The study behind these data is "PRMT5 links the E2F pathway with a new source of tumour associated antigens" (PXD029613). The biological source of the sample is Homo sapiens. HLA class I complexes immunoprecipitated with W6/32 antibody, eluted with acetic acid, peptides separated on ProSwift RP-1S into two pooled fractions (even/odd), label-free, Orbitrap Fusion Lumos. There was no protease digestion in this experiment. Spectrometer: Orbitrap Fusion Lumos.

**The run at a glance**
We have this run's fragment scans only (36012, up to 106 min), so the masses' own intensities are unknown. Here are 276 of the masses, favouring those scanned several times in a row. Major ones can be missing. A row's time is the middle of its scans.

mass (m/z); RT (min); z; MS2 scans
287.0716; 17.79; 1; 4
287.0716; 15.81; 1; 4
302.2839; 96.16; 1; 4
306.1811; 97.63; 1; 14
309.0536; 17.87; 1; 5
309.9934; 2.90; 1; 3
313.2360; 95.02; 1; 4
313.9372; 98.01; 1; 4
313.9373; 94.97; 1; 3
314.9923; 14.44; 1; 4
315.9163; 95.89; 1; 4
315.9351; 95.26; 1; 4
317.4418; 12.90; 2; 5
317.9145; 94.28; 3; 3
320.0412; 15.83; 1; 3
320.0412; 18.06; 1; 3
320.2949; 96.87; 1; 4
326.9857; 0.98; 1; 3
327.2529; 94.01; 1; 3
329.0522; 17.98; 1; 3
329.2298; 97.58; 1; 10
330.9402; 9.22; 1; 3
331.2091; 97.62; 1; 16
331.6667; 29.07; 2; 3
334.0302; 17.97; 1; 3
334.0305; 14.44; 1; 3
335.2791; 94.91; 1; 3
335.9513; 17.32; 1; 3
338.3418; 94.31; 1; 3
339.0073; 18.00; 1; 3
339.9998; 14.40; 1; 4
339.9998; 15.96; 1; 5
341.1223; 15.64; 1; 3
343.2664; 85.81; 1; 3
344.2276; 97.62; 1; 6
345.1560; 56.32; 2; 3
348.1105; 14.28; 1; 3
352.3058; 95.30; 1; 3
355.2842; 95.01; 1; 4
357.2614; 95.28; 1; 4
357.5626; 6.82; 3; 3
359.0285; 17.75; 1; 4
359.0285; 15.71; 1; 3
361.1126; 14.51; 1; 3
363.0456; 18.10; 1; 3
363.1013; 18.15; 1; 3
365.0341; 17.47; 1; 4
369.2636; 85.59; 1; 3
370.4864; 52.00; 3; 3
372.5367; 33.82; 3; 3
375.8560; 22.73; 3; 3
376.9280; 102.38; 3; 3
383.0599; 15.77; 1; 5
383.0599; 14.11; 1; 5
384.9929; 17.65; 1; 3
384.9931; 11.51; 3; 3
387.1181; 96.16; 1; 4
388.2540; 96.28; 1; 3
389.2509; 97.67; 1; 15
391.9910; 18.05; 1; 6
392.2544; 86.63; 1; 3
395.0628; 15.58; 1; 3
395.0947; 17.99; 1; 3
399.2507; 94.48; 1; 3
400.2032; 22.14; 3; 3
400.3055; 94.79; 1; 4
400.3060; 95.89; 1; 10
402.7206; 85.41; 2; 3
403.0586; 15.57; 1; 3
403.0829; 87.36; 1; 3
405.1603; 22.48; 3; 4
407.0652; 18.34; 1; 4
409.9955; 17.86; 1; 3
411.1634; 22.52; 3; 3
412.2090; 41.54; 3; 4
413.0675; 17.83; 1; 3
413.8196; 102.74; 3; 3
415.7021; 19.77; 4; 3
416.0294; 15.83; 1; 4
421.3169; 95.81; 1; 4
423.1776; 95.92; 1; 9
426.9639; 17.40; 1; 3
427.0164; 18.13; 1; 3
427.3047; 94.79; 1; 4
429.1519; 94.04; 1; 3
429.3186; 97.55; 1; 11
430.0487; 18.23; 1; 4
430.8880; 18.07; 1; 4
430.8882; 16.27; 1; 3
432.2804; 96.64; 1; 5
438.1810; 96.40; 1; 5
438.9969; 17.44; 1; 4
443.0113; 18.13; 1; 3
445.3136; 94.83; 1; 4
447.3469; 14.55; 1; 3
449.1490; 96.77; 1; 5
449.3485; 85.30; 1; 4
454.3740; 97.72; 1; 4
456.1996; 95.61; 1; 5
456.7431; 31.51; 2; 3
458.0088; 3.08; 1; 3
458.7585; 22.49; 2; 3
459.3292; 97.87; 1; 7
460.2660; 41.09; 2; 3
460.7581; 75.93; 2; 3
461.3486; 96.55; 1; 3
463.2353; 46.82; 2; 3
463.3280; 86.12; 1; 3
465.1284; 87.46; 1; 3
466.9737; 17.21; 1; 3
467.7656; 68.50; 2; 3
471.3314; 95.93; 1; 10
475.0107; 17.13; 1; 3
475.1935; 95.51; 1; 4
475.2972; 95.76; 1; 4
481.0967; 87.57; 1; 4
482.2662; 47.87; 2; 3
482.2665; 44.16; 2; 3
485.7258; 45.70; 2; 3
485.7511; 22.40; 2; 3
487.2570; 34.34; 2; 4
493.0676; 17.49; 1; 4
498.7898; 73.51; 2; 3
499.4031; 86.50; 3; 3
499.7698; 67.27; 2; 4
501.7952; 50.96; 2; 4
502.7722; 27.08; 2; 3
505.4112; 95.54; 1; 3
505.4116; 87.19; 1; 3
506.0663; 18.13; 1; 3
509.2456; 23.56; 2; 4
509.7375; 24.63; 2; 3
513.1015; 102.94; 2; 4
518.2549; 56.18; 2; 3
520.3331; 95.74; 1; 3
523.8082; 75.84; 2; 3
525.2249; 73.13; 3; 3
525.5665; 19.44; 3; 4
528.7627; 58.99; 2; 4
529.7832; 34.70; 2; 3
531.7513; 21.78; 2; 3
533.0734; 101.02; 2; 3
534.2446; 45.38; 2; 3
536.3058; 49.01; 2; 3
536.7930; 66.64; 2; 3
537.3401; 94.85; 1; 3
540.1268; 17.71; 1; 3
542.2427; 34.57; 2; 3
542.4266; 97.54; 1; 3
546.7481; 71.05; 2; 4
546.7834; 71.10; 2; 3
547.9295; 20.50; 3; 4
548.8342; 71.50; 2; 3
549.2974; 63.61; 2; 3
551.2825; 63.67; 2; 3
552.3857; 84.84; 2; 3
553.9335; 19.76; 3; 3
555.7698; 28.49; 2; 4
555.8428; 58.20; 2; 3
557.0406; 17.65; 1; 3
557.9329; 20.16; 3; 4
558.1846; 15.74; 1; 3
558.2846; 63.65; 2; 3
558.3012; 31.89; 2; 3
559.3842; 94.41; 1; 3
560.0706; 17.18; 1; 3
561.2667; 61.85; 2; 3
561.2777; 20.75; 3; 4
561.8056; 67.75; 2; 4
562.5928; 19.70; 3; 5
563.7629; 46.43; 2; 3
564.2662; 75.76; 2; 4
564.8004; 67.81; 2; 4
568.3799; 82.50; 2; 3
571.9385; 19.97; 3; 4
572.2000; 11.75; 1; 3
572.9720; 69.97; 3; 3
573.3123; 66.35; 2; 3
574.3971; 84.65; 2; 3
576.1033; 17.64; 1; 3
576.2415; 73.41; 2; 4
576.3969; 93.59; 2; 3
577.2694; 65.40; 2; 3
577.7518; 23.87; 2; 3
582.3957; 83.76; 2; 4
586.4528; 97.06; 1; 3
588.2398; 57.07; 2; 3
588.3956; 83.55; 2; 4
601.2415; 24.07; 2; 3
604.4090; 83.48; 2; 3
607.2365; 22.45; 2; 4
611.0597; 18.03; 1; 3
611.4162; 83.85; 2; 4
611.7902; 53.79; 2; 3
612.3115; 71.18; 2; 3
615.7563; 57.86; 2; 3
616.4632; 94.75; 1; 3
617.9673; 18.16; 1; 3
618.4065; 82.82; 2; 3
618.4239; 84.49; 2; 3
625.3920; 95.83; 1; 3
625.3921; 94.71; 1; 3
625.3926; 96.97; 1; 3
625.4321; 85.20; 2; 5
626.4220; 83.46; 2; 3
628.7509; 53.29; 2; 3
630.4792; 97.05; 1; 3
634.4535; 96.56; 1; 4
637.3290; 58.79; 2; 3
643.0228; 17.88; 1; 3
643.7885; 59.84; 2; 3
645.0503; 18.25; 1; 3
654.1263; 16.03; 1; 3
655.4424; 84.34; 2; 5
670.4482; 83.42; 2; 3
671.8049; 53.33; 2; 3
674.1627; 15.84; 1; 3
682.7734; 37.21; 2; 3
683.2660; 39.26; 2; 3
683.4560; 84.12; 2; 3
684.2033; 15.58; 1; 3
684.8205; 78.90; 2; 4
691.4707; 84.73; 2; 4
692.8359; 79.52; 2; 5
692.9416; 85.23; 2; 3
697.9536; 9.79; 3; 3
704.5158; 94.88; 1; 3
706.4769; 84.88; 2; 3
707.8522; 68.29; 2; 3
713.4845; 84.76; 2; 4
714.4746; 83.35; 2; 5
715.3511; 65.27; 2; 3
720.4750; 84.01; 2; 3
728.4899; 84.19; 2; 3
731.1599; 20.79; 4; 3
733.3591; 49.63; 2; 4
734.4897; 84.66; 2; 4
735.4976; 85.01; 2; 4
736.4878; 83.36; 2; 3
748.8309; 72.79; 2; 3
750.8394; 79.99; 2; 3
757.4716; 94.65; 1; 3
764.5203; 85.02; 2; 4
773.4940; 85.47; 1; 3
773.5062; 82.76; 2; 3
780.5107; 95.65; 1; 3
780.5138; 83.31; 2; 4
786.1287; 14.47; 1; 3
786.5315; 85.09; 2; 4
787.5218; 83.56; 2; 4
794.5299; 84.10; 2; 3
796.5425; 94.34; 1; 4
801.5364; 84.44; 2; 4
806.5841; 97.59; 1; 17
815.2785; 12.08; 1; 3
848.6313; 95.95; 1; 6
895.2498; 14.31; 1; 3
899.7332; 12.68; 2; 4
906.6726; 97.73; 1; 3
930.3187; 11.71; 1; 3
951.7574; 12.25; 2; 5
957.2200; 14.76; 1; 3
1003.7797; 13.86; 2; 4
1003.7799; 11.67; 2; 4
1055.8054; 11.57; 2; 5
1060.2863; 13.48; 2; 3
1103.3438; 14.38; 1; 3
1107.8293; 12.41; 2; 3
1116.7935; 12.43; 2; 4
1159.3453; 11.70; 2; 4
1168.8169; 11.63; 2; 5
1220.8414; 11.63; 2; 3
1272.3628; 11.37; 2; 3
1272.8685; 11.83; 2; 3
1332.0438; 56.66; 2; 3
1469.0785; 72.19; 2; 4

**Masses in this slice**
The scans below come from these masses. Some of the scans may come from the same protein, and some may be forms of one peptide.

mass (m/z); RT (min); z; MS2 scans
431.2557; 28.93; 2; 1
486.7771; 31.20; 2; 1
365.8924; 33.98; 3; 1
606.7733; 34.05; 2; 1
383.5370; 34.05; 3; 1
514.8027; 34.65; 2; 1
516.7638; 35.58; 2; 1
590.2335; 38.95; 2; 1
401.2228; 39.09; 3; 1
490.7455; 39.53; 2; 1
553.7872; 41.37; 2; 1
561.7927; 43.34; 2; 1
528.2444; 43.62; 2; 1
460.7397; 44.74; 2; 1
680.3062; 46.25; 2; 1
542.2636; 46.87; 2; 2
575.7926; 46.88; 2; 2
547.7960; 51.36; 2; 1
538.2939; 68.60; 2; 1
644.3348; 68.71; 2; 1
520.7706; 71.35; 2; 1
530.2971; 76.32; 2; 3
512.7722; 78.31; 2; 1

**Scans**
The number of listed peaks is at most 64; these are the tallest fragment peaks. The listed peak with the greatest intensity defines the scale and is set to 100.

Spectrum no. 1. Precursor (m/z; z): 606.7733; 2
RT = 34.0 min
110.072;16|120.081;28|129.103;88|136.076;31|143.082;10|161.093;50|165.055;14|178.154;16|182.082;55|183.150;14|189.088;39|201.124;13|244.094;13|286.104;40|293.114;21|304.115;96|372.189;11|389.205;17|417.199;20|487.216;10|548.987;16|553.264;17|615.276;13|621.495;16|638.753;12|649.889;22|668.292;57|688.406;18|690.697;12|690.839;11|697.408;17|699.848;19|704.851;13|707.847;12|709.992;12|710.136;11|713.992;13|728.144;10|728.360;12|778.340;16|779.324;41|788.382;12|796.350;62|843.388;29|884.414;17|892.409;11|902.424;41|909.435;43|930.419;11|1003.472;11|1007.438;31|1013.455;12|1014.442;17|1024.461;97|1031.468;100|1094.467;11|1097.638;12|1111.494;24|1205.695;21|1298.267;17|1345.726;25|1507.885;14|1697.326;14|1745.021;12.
Interpreted peaks: 136.076: immonium Y, 161.093: a2, 182.082: y1, 189.088: b2, 244.094: int QD, 286.104: b3-18, 293.114: y2-18, 304.115: b3, 372.189: int QDK, 389.205: a4, 417.199: b4, 487.216: int DKNE, 553.264: y4, 668.292: y5, 778.340: y6-18, 779.324: y6-17, 788.382: b7, 796.350: y6, 884.414: b8-18, 892.409: y7-17, 902.424: b8, 909.435: y7, 1003.472: a9, 1007.438: y8-17, 1013.455: b9-18, 1014.442: b9-17, 1024.461: y8, 1031.468: b9, 1094.467: y9-17, 1111.494: y9
Assignment: TSDLQDKNEY - secure, 99%
Protein: Nucleoporin Nup37 (NUP37, Q8NFH4)

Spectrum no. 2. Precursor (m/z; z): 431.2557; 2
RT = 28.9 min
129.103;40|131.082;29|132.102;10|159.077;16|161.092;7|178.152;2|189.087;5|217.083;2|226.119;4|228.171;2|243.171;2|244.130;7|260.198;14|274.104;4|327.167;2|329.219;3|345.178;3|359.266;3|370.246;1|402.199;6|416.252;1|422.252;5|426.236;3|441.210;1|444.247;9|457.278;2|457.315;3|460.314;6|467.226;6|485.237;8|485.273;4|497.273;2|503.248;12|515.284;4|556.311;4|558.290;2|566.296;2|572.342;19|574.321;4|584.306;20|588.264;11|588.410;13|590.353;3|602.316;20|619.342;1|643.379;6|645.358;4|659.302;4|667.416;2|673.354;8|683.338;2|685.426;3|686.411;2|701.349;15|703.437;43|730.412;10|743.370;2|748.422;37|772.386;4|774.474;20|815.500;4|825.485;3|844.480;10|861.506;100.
Interpreted peaks: 131.082: a2, 132.102: y1, 159.077: b2, 228.171: int VK, 243.171: y2-17, 244.130: int DK, 260.198: y2, 274.104: b3, 327.167: int DKT-18, 329.219: int KTV, 345.178: int DKT, 359.266: y3, 402.199: b4, 422.252: p-18(2+), 444.247: int DKTV, 457.315: int KTVK, 460.314: y4, 485.237: b5-18, 503.248: b5, 574.321: a6, 584.306: b6-18, 588.410: y5, 602.316: b6, 685.426: y6-18, 686.411: y6-17, 703.437: y6, 730.412: b7, 774.474: y7, 861.506: p
Assignment: SADKTVKL - secure, 99%
Protein: Phospholipase A-2-activating protein (PLAA, Q9Y263)

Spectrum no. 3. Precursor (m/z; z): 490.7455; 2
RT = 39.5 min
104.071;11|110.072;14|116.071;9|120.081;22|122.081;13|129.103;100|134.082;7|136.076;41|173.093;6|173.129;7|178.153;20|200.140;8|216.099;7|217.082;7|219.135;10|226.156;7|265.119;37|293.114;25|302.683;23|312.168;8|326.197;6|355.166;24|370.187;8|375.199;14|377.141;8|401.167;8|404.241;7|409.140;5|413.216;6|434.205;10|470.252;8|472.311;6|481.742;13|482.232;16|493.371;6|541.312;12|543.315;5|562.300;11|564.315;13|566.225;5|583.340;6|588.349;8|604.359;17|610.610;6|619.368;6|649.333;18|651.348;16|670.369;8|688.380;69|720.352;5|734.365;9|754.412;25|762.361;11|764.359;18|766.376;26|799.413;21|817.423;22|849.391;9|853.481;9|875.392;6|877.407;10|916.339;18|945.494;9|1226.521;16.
Interpreted peaks: 110.072: immonium H, 120.081: immonium F, 136.076: immonium Y, 219.135: y2, 265.119: a2, 293.114: b2, 413.216: y4, 470.252: int FKGH, 481.742: p-18(2+), 482.232: p-17(2+), 541.312: y5, 670.369: y6-18, 688.380: y6, 734.365: a6, 762.361: b6, 799.413: y7-18, 817.423: y7, 849.391: b7
Assignment: YEFKGHSL - secure, 99%
Protein: Poly [ADP-ribose] polymerase tankyrase-2 (TNKS2, Q9H2K2) (or a close relative)

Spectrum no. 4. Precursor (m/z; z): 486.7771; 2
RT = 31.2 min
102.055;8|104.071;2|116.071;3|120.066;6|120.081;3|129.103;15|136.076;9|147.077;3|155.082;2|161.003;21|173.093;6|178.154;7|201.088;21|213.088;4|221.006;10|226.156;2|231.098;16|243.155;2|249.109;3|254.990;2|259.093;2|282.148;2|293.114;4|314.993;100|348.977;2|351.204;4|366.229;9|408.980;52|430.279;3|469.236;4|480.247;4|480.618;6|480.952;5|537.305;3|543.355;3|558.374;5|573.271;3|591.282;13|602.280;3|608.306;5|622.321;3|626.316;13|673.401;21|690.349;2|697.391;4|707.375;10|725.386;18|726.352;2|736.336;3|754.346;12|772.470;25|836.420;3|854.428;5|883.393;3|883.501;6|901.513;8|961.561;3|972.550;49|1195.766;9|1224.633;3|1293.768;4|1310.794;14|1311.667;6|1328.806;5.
Interpreted peaks: 102.055: immonium E, 173.093: a2, 201.088: b2, 282.148: b3-18, 430.279: y4, 558.374: y5, 673.401: y6, 772.470: y7, 883.501: b8, 901.513: y8, 972.550: p
Assignment: AEVDKLRAA - secure, 99%
Protein: CAP-Gly domain-containing linker protein 2 (CLIP2, Q9UDT6)

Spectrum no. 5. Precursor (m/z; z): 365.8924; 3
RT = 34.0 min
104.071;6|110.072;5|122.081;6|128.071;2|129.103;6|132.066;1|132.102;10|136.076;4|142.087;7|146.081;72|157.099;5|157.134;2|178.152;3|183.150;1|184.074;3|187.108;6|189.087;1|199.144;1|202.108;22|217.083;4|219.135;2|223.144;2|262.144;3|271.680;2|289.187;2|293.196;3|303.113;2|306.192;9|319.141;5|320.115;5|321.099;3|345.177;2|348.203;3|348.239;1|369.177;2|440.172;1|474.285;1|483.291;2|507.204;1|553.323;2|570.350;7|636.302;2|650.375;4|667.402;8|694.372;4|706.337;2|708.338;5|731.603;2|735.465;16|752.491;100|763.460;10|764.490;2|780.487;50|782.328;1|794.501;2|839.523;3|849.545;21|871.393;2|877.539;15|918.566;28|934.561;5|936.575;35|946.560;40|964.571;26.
Interpreted peaks: 132.102: y1, 219.135: y2, 553.323: b4-17, 570.350: b4, 650.375: b5-17, 667.402: b5, 752.491: a6, 763.460: b6-17, 780.487: b6, 849.545: a7, 877.539: b7, 936.575: a8, 946.560: b8-18, 964.571: b8
Assignment: KRREPIPSL - uncertain, 60%; alternatively KRREPLPSL - uncertain, 40%
Protein: Syntaxin-binding protein 2 (STXBP2, Q15833) (or a close relative)

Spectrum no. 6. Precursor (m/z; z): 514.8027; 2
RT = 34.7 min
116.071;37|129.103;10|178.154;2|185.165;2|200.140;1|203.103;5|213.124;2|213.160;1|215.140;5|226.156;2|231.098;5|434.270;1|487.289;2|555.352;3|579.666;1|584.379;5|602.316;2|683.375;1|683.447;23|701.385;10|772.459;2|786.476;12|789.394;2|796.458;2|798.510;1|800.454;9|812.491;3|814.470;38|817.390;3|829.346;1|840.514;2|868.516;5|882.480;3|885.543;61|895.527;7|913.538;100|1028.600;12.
Interpreted peaks: 116.071: y1, 185.165: int VL-28, 203.103: a2, 213.160: int VL, 215.140: y2, 231.098: b2, 487.289: b4, 602.316: b5, 683.375: b6-18, 701.385: b6, 786.476: a7, 796.458: b7-18, 798.510: y7, 814.470: b7, 885.543: a8, 895.527: b8-18, 913.538: b8, 1028.600: p
Assignment: TEKKDVLVP - secure, 99%
Protein: Next to BRCA1 gene 1 protein (NBR1, Q14596)

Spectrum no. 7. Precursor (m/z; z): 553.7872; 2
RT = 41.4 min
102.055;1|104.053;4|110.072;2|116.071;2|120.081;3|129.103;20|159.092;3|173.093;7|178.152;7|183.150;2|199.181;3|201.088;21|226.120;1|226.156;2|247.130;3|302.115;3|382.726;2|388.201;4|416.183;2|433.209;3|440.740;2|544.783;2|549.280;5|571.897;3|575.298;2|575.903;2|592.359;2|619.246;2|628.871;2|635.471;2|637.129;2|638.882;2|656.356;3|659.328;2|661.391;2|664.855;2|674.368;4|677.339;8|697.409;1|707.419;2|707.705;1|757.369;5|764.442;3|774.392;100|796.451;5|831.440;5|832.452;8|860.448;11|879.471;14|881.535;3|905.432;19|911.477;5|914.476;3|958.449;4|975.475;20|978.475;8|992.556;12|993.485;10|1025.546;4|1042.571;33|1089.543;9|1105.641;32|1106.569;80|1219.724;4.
Interpreted peaks: 104.053: immonium M, 159.092: immonium W, 247.130: y2, 433.209: y3, 544.783: p-18(2+), 575.298: b5, 656.356: b6-18, 674.368: b6, 796.451: b7-64, 831.440: y7, 832.452: a7, 860.448: b7, 911.477: b8-64, 914.476: y8-64, 958.449: b8-17, 975.475: b8, 978.475: y8, 1106.569: p
Assignment: KM(+15.99)NGKVWDL - probable, 90%
Protein: Eukaryotic translation initiation factor 3 subunit C-like protein (EIF3CL, B5ME19) (or a close relative)
Looks chimeric with: AEMPQNYRP (2+), giving 116.071: y1, 201.088: b2, 549.280: y4, 677.339: y5, 774.392: y6, 905.432: y7

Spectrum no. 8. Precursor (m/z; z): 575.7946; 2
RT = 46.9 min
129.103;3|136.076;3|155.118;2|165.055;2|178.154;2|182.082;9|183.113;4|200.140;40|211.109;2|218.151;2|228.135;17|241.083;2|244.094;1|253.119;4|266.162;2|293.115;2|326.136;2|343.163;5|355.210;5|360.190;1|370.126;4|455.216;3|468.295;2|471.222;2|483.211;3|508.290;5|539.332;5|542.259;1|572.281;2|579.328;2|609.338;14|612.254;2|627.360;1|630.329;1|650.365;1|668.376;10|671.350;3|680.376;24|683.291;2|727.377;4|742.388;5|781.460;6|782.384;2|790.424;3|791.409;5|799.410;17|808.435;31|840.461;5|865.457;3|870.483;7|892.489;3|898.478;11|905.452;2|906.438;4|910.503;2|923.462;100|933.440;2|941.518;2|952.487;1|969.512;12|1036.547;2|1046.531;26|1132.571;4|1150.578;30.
Interpreted peaks: 136.076: immonium Y, 182.082: y1, 200.140: a2, 211.109: b2-17, 228.135: b2, 244.094: int DQ, 253.119: y2, 326.136: b3-17, 343.163: b3, 471.222: b4, 508.290: y4, 542.259: b5, 609.338: y5, 680.376: y6, 782.384: b7-17, 790.424: y7-18, 791.409: y7-17, 799.410: b7, 808.435: y7, 870.483: a8, 898.478: b8, 905.452: y8-18, 906.438: y8-17, 923.462: y8, 941.518: a9, 952.487: b9-17, 969.512: b9, 1036.547: y9
Assignment: NLDQATRVAY - secure, 99%
Protein: Structural maintenance of chromosomes protein 4 (SMC4, Q9NTJ3)

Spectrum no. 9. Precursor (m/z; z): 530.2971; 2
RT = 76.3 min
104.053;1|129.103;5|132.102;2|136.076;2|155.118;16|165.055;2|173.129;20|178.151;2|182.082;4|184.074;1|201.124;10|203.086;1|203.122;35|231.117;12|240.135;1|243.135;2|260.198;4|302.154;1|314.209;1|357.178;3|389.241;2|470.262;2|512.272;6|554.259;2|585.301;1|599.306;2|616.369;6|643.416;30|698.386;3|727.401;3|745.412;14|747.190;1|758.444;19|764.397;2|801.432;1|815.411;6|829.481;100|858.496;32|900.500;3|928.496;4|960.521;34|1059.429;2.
Interpreted peaks: 104.053: immonium M, 132.102: y1, 203.086: int MA, 203.122: a2, 231.117: b2, 243.135: int EL, 302.154: b3, 643.416: y5, 758.444: y6, 815.411: b7, 829.481: y7, 900.500: a8, 928.496: b8, 960.521: y8
Assignment: VMADIRELI - secure, 99%
Protein: GPN-loop GTPase 3 (GPN3, Q9UHW5)

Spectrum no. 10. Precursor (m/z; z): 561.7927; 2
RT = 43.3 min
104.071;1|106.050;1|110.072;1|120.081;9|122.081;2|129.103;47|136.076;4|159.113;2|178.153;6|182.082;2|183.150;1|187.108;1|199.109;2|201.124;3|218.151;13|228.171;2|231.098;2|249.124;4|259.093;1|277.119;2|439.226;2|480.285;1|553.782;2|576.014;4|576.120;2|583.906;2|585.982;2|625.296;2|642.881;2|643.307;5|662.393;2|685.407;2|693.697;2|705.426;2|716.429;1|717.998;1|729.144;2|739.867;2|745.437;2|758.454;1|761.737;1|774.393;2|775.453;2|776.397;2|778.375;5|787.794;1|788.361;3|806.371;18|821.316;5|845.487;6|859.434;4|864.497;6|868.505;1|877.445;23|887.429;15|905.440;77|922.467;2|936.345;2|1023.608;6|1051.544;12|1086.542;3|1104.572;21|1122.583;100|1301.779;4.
Interpreted peaks: 136.076: immonium Y, 201.124: y2-17, 218.151: y2, 231.098: a2, 259.093: b2, 480.285: y4, 625.296: b5-18, 643.307: b5, 778.375: a6, 788.361: b6-18, 806.371: b6, 864.497: y7, 877.445: a7, 887.429: b7-18, 905.440: b7, 1122.583: p
Assignment: EELRDYVKA - probable, 95%
Protein: Cytoplasmic dynein 1 heavy chain 1 (DYNC1H1, Q14204)

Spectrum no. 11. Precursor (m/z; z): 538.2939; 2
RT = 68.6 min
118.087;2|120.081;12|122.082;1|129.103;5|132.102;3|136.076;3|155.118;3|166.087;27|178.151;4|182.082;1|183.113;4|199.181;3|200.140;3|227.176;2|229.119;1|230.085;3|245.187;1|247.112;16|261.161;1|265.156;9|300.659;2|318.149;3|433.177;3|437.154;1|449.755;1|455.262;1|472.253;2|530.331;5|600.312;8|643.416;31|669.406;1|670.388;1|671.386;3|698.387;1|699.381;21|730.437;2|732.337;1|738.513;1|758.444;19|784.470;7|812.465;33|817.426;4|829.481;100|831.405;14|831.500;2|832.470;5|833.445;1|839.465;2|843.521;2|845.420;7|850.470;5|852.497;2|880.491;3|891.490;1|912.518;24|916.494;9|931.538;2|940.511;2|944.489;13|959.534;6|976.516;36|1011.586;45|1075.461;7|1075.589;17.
Compared with scan 9, this peptide measures about 15.99 Da heavier. Shared peaks include scan 9's y1, y5, y6 and y7. Moved by the same mass: that scan's b2 to 247.112, b3 to 318.149, b7 to 831.405, b8 to 944.489, y8 to 976.516.
Interpreted peaks: 132.102: y1, 183.113: b2-64, 227.176: y2-18, 229.119: int DI, 245.187: y2, 247.112: b2, 318.149: b3, 433.177: b4, 530.331: y4, 643.416: y5, 758.444: y6, 829.481: y7, 831.405: b7, 880.491: b8-64, 912.518: y8-64, 916.494: a8, 944.489: b8, 976.516: y8, 1075.589: p
Assignment: VM(+15.99)ADIRELI - secure, 99%
Protein: GPN-loop GTPase 3 (GPN3, Q9UHW5)

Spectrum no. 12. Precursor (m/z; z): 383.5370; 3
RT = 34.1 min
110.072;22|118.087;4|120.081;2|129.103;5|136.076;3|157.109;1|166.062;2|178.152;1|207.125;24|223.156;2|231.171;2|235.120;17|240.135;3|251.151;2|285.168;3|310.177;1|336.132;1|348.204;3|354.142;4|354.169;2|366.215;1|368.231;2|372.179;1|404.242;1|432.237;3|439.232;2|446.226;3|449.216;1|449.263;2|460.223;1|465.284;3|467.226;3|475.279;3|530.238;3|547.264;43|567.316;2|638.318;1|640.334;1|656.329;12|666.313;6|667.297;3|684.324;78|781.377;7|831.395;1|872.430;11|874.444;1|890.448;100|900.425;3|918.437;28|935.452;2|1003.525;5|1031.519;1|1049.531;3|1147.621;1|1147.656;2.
Interpreted peaks: 110.072: immonium H, 118.087: y1, 120.081: immonium F, 207.125: int HP-28, 223.156: int HI-28, 231.171: y2, 235.120: int HP, 251.151: int HI, 285.168: b2, 348.204: int PHI, 368.231: y3, 372.179: int HPH, 404.242: a3, 432.237: b3, 465.284: y4, 530.238: b4-17, 547.264: b4, 656.329: a5, 666.313: b5-18, 667.297: b5-17, 684.324: b5, 781.377: b6, 900.425: b7-18, 918.437: b7, 1003.525: a8, 1031.519: b8
Assignment: RQFDHPHIV - secure, 99%
Protein: Focal adhesion kinase 1 (PTK2, Q05397)

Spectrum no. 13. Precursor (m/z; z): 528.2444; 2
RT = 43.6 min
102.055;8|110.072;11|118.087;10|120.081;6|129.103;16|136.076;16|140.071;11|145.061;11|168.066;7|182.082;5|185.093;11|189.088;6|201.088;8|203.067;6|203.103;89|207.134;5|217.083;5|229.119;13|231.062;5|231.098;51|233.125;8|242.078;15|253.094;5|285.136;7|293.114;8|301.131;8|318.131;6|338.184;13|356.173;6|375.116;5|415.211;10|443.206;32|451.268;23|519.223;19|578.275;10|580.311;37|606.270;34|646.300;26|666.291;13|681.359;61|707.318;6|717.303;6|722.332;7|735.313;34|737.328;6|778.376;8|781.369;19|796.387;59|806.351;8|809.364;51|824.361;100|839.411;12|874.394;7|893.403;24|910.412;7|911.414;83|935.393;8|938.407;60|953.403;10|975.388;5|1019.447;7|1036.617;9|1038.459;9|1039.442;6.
Interpreted peaks: 102.055: immonium E, 118.087: y1, 136.076: immonium Y, 189.088: a2, 217.083: b2, 229.119: y2-18, 646.300: b6, 781.369: a7, 809.364: b7, 839.411: y7, 910.412: a8, 938.407: b8
Assignment: SEMRAAYEV - probable, 95%
Protein: Syntaxin-binding protein 2 (STXBP2, Q15833)
Looks chimeric with: TESAFHYEA (2+), giving 231.098: b2, 318.131: b3, 519.223: y4, 666.291: y5, 737.328: y6, 824.361: y7, 953.403: y8

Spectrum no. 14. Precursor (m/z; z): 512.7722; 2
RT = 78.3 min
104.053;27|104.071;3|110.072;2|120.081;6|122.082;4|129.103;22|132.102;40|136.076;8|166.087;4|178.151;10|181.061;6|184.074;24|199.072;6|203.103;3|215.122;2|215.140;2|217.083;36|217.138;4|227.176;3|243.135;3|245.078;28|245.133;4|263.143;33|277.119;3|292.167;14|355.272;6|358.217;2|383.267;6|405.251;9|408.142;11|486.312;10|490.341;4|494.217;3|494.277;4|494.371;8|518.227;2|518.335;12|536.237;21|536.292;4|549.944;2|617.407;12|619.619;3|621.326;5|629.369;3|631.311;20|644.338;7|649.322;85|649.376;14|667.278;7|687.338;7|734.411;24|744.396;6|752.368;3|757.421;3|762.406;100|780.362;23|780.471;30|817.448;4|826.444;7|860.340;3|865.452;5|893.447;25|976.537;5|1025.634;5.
Interpreted peaks: 104.053: immonium M, 132.102: y1, 136.076: immonium Y, 217.083: a2, 227.176: int II, 245.078: b2, 245.133: y2-18, 263.143: y2, 292.167: int YK, 355.272: int KII, 358.217: y3-18, 405.251: int YKI, 408.142: b3, 486.312: int KIIM, 518.227: b4-18, 518.335: int YKII, 536.237: b4, 617.407: y5, 621.326: a5, 631.311: b5-18, 649.322: b5, 734.411: a6, 744.396: b6-18, 762.406: b6, 780.471: y6, 865.452: a7, 893.447: b7
Assignment: DEYKIIML - secure, 99%
Protein: Pecanex-like protein 3 (PCNX3, Q9H6A9)

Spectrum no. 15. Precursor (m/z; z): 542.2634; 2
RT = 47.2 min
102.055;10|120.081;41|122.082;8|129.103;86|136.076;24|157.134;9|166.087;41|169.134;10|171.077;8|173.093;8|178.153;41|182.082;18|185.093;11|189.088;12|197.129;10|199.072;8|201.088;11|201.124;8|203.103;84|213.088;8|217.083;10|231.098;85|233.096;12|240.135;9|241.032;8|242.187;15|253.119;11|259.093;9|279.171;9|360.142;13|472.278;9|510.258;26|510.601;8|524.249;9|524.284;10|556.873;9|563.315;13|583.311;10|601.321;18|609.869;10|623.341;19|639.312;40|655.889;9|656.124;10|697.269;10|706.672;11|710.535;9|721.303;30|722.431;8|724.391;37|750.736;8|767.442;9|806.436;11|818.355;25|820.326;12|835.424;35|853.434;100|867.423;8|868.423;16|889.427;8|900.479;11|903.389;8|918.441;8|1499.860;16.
Interpreted peaks: 102.055: immonium E, 120.081: immonium F, 166.087: y1, 189.088: int ES-28, 199.072: int ES-18, 203.103: a2, 213.088: b2-18, 217.083: int ES, 231.098: b2, 242.187: int LK, 253.119: y2, 259.093: int EE, 360.142: b3, 472.278: int ETLK, 510.258: y4, 623.341: y5, 724.391: y6, 835.424: y7-18, 853.434: y7, 918.441: b8
Assignment: TEETLKESF - secure, 99%
Protein: Nucleolin (NCL, P19338)

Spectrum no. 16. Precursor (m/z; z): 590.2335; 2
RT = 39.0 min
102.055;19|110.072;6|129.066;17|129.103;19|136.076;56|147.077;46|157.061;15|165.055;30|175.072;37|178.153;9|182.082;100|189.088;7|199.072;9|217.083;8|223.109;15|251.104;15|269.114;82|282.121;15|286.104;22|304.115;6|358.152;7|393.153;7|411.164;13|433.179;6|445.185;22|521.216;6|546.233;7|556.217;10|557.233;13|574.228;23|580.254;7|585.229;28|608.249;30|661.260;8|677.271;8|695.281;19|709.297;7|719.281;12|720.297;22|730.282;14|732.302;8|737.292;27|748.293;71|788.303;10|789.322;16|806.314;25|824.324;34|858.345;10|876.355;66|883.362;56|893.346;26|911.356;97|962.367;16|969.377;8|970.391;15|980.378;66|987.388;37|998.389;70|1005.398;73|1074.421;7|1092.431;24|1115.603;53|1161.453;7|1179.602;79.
Interpreted peaks: 102.055: immonium E, 110.072: immonium H, 136.076: immonium Y, 147.077: a2, 157.061: b2-18, 175.072: b2, 182.082: y1, 189.088: int SE-28, 199.072: int SE-18, 217.083: int SE, 251.104: y2-18, 269.114: y2, 282.121: int SGH, 286.104: b3-18, 304.115: b3, 358.152: int GHY, 411.164: int ESGH, 445.185: int SGHY, 521.216: int GHYY, 557.233: a6, 585.229: b6, 720.297: a7, 730.282: b7-18, 732.302: y5, 748.293: b7, 789.322: y6, 858.345: y7-18, 876.355: y7, 883.362: a8, 893.346: b8-18, 911.356: b8, 970.391: a9, 980.378: b9-18, 987.388: y8-18, 998.389: b9, 1005.398: y8, 1074.421: y9-18, 1092.431: y9
Assignment: SSESGHYYSY - secure, 99%
Protein: Ubiquitin carboxyl-terminal hydrolase 38 (USP38, Q8NB14)

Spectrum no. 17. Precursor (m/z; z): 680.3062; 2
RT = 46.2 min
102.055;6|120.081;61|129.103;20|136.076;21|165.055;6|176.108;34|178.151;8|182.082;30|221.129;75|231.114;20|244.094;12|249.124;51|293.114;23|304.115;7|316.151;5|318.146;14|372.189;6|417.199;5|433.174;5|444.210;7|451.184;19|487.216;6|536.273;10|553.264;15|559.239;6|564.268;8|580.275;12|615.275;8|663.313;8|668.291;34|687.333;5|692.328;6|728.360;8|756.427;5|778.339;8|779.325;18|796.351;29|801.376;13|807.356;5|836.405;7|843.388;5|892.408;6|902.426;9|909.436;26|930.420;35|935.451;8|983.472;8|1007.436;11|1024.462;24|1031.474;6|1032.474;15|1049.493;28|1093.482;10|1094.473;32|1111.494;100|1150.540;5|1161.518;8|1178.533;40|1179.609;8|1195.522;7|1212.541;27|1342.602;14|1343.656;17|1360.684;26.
Relative to scan 1, this peptide measures about 147.07 Da heavier. Recurring here: scan 1's y1, y4, y5, y6, y7, y8 and y9. Moved by the same mass: that scan's b3 to 451.184 (b4 here), b4 to 564.268 (b5 here), b7 to 935.451 (b8 here), b8 to 1049.493 (b9 here), b9 to 1178.533 (b10 here).
Interpreted peaks: 102.055: immonium E, 120.081: immonium F, 136.076: immonium Y, 182.082: y1, 221.129: a2, 231.114: b2-18, 244.094: int QD, 249.124: b2, 293.114: y2-18, 304.115: int TSD, 316.151: int SDL, 318.146: b3-18, 372.189: int QDK, 417.199: int TSDL, 433.174: b4-18, 444.210: int SDLQ, 451.184: b4, 487.216: int DKNE, 536.273: a5, 553.264: y4, 564.268: b5, 668.291: y5, 692.328: b6, 778.339: y6-18, 779.325: y6-17, 796.351: y6, 807.356: b7, 892.408: y7-17, 909.436: y7, 935.451: b8, 1007.436: y8-17, 1024.462: y8, 1031.474: b9-18, 1032.474: b9-17, 1049.493: b9, 1093.482: y9-18, 1094.473: y9-17, 1111.494: y9, 1150.540: a10, 1161.518: b10-17, 1178.533: b10, 1195.522: y10-17, 1212.541: y10
Assignment: FTSDLQDKNEY - secure, 99%
Protein: Nucleoporin Nup37 (NUP37, Q8NFH4)

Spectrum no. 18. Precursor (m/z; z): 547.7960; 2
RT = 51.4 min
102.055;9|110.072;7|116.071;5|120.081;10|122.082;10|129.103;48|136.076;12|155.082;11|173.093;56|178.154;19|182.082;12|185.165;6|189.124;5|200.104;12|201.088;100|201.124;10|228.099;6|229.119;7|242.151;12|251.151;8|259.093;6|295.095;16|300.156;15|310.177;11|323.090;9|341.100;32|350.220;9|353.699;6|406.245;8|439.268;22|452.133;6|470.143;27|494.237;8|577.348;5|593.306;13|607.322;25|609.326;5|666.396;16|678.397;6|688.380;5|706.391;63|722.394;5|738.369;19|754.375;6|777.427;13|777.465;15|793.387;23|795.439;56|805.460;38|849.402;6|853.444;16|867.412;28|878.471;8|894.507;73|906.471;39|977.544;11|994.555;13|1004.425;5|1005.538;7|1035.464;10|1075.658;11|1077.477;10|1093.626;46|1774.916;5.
Interpreted peaks: 102.055: immonium E, 110.072: immonium H, 173.093: a2, 189.124: y2, 201.088: b2, 300.156: b3, 350.220: int VHL, 439.268: y4, 494.237: int EQVH, 666.396: y6, 777.427: y7-18, 793.387: b7, 795.439: y7, 878.471: a8, 894.507: y8, 906.471: b8, 977.544: a9, 1005.538: b9
Assignment: AEVEQVHLVA - secure, 99%
Protein: Putative uncharacterized protein FLJ31958 (Q96MT0)

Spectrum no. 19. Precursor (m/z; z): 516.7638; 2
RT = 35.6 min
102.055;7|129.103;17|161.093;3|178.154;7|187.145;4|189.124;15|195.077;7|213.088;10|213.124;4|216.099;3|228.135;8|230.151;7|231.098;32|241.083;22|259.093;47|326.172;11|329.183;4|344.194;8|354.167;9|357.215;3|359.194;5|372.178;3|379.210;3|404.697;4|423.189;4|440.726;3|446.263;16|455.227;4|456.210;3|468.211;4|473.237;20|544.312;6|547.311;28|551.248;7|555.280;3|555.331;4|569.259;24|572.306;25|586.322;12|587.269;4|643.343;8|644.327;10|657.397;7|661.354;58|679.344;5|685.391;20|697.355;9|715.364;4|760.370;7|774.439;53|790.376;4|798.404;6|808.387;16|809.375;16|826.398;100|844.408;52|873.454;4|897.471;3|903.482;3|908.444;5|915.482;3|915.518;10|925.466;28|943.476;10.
Interpreted peaks: 102.055: a1, 189.124: y2, 216.099: int NT, 228.135: int IN, 230.151: int TK, 231.098: a2, 241.083: b2-18, 259.093: b2, 329.183: int INT, 344.194: int NTK, 354.167: b3-18, 357.215: int KEV, 359.194: int TKE, 372.178: b3, 379.210: y7-17(2+), 446.263: y4, 468.211: b4-18, 473.237: int NTKE, 547.311: y5, 569.259: b5-18, 587.269: b5, 643.343: y6-18, 644.327: y6-17, 661.354: y6, 697.355: b6-18, 715.364: b6, 774.439: y7, 826.398: b7-18, 844.408: b7, 903.482: y8, 915.482: a8, 925.466: b8-18, 943.476: b8
Assignment: EEINTKEVA - secure, 99%
Protein: One cut domain family member 3 (ONECUT3, O60422) (or a close relative)

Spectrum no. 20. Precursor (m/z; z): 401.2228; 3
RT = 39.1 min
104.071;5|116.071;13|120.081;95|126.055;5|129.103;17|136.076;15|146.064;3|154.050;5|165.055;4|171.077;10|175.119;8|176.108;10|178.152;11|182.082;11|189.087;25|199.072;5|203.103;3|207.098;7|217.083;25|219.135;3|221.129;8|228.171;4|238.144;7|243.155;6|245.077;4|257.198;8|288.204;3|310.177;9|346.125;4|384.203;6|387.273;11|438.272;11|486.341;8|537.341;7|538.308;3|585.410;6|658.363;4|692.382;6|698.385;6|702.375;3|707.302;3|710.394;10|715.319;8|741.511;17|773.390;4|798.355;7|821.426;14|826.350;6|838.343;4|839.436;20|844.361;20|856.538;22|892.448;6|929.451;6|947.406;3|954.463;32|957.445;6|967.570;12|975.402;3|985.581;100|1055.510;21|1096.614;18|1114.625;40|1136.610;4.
Interpreted peaks: 175.119: y1, 189.087: a2, 199.072: b2-18, 217.083: b2, 288.204: y2, 346.125: b3, 387.273: y3, 486.341: y4, 585.410: y5, 741.511: y6, 856.538: y7, 967.570: y8-18, 985.581: y8, 1096.614: y9-18, 1114.625: y9
Assignment: SEEDRVVVIR - secure, 99%
Protein: Thioredoxin-like protein 4A (TXNL4A, P83876)

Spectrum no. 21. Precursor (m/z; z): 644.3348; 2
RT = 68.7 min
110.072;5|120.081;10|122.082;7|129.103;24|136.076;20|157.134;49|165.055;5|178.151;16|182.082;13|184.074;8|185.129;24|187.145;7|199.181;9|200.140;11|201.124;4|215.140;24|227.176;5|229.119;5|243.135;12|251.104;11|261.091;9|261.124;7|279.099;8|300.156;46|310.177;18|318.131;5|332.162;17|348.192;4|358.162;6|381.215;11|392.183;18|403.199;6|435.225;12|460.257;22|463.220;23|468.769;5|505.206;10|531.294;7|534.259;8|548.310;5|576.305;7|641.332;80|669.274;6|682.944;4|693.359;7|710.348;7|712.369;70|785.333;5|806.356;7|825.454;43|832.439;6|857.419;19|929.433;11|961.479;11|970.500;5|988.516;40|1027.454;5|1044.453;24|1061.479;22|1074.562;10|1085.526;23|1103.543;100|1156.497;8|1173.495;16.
Interpreted peaks: 136.076: immonium Y, 157.134: a2, 182.082: y1, 185.129: b2, 200.140: int AK, 201.124: int LD-28, 229.119: int LD, 251.104: int DY-28, 261.124: int PY, 279.099: int DY, 300.156: b3, 310.177: y2, 332.162: int APY, 348.192: int YLA, 381.215: y3, 392.183: int LDY, 403.199: int APYA, 435.225: a4, 460.257: int PYAK, 463.220: b4, 548.310: a5, 576.305: b5, 641.332: y5, 712.369: y6, 825.454: y7, 988.516: y8, 1085.526: y9-18, 1103.543: y9
Assignment: ALDYLAPYAKY - secure, 99%
Protein: 60S ribosome subunit biogenesis protein NIP7 homolog (NIP7, Q9Y221)
Looks chimeric with: TTDLFGRDLSY (2+), giving 318.131: b3, 710.348: y6, 857.419: y7, 970.500: y8

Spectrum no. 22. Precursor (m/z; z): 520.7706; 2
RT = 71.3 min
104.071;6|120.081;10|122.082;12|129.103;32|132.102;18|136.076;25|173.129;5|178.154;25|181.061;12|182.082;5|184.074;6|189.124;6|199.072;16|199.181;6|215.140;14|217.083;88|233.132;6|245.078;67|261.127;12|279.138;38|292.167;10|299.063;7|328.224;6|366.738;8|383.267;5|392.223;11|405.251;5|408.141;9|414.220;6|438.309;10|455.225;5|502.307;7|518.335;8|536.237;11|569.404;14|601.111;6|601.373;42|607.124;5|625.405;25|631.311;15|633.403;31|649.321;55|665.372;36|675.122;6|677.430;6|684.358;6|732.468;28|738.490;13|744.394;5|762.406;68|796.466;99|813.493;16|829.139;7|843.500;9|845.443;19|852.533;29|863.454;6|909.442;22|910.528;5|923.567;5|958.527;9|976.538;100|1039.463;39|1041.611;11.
Relative to scan 14, the neutral mass is about 16.00 Da heavier. Shared peaks include that scan's b2, b3, b4, b5, b6 and y1. Moved by the same mass: that scan's b7 to 909.442, y2 to 279.138, y5 to 633.403, y6 to 796.466.
Interpreted peaks: 132.102: y1, 136.076: immonium Y, 215.140: y2-64, 217.083: a2, 245.078: b2, 261.127: y2-18, 279.138: y2, 292.167: int YK, 328.224: y3-64, 392.223: y3, 405.251: int YKI, 408.141: b3, 455.225: b7(2+), 502.307: int KIIM(+15.99), 518.335: int YKII, 536.237: b4, 569.404: y5-64, 631.311: b5-18, 633.403: y5, 649.321: b5, 732.468: y6-64, 744.394: b6-18, 762.406: b6, 796.466: y6, 845.443: b7-64, 909.442: b7
Assignment: DEYKIIM(+15.99)L - secure, 99%
Protein: Pecanex-like protein 3 (PCNX3, Q9H6A9)

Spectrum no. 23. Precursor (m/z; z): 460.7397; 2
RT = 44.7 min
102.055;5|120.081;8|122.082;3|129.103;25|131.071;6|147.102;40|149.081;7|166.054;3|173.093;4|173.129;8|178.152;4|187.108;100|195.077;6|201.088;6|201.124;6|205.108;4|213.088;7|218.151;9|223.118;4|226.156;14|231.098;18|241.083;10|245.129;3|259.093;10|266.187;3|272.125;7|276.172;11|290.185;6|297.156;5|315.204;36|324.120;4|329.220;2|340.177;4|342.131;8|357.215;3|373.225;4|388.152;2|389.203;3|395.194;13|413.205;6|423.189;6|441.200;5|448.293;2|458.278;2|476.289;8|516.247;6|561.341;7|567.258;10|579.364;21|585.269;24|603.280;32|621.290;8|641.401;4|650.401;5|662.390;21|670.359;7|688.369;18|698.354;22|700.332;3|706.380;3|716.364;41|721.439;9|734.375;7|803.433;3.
Interpreted peaks: 102.055: a1, 120.081: immonium F, 187.108: y2, 231.098: a2, 241.083: b2-18, 259.093: b2, 329.220: int KSI, 388.152: b3-18, 476.289: int FKSI, 516.247: b4-18, 603.280: b5-18, 621.290: b5, 662.390: y6, 706.380: a6, 716.364: b6-18, 734.375: b6
Assignment: EEFKSIPA - probable, 90%
Protein: Structural maintenance of chromosomes protein 4 (SMC4, Q9NTJ3)

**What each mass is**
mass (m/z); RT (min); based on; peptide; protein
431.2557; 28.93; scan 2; SADKTVKL; PLAA
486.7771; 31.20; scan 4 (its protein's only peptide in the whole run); AEVDKLRAA; CLIP2 (rests on one peptide)
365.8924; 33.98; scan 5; KRREPIPSL (I or L uncertain); STXBP2 (or a close relative)
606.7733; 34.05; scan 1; TSDLQDKNEY; NUP37
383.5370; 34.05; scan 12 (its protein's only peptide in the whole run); RQFDHPHIV; PTK2 (rests on one peptide)
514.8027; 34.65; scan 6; TEKKDVLVP; NBR1
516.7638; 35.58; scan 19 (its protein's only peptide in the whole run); EEINTKEVA; ONECUT3 (or a close relative) (rests on one peptide)
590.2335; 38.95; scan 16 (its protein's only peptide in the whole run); SSESGHYYSY; USP38 (rests on one peptide)
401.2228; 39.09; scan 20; SEEDRVVVIR; TXNL4A
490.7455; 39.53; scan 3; YEFKGHSL; TNKS2 (or a close relative)
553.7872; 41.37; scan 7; KM(+15.99)NGKVWDL; EIF3CL (or a close relative)
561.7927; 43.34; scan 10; EELRDYVKA; DYNC1H1
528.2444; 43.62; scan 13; SEMRAAYEV; STXBP2
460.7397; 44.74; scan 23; EEFKSIPA; SMC4
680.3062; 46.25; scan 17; FTSDLQDKNEY; NUP37
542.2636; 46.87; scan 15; TEETLKESF; NCL
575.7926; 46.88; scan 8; NLDQATRVAY; SMC4
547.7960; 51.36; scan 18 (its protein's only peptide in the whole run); AEVEQVHLVA; Putative uncharacterized protein FLJ31958 (Q96MT0) (rests on one peptide)
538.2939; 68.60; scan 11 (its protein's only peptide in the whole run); VM(+15.99)ADIRELI; GPN3 (rests on one peptide)
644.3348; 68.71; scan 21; ALDYLAPYAKY; NIP7
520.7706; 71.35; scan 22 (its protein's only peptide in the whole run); DEYKIIM(+15.99)L; PCNX3 (rests on one peptide)
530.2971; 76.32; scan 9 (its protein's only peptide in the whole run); VMADIRELI; GPN3 (rests on one peptide)
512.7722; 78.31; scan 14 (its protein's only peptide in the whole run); DEYKIIML; PCNX3 (rests on one peptide)

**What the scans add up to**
- Scans 1 and 17: 2 peptides of Nucleoporin Nup37 (NUP37, Q8NFH4). These scans cover residues 107-117 of its 326 residues.
- Scans 5 and 13: 2 peptides of Syntaxin-binding protein 2 (STXBP2, Q15833). These scans cover residues 63-71 and 545-553 of its 593 residues. 1 of the peptides could also come from a close relative.
- Scans 8 and 23: 2 peptides of Structural maintenance of chromosomes protein 4 (SMC4, Q9NTJ3). These scans cover residues 426-433 and 720-729 of its 1288 residues.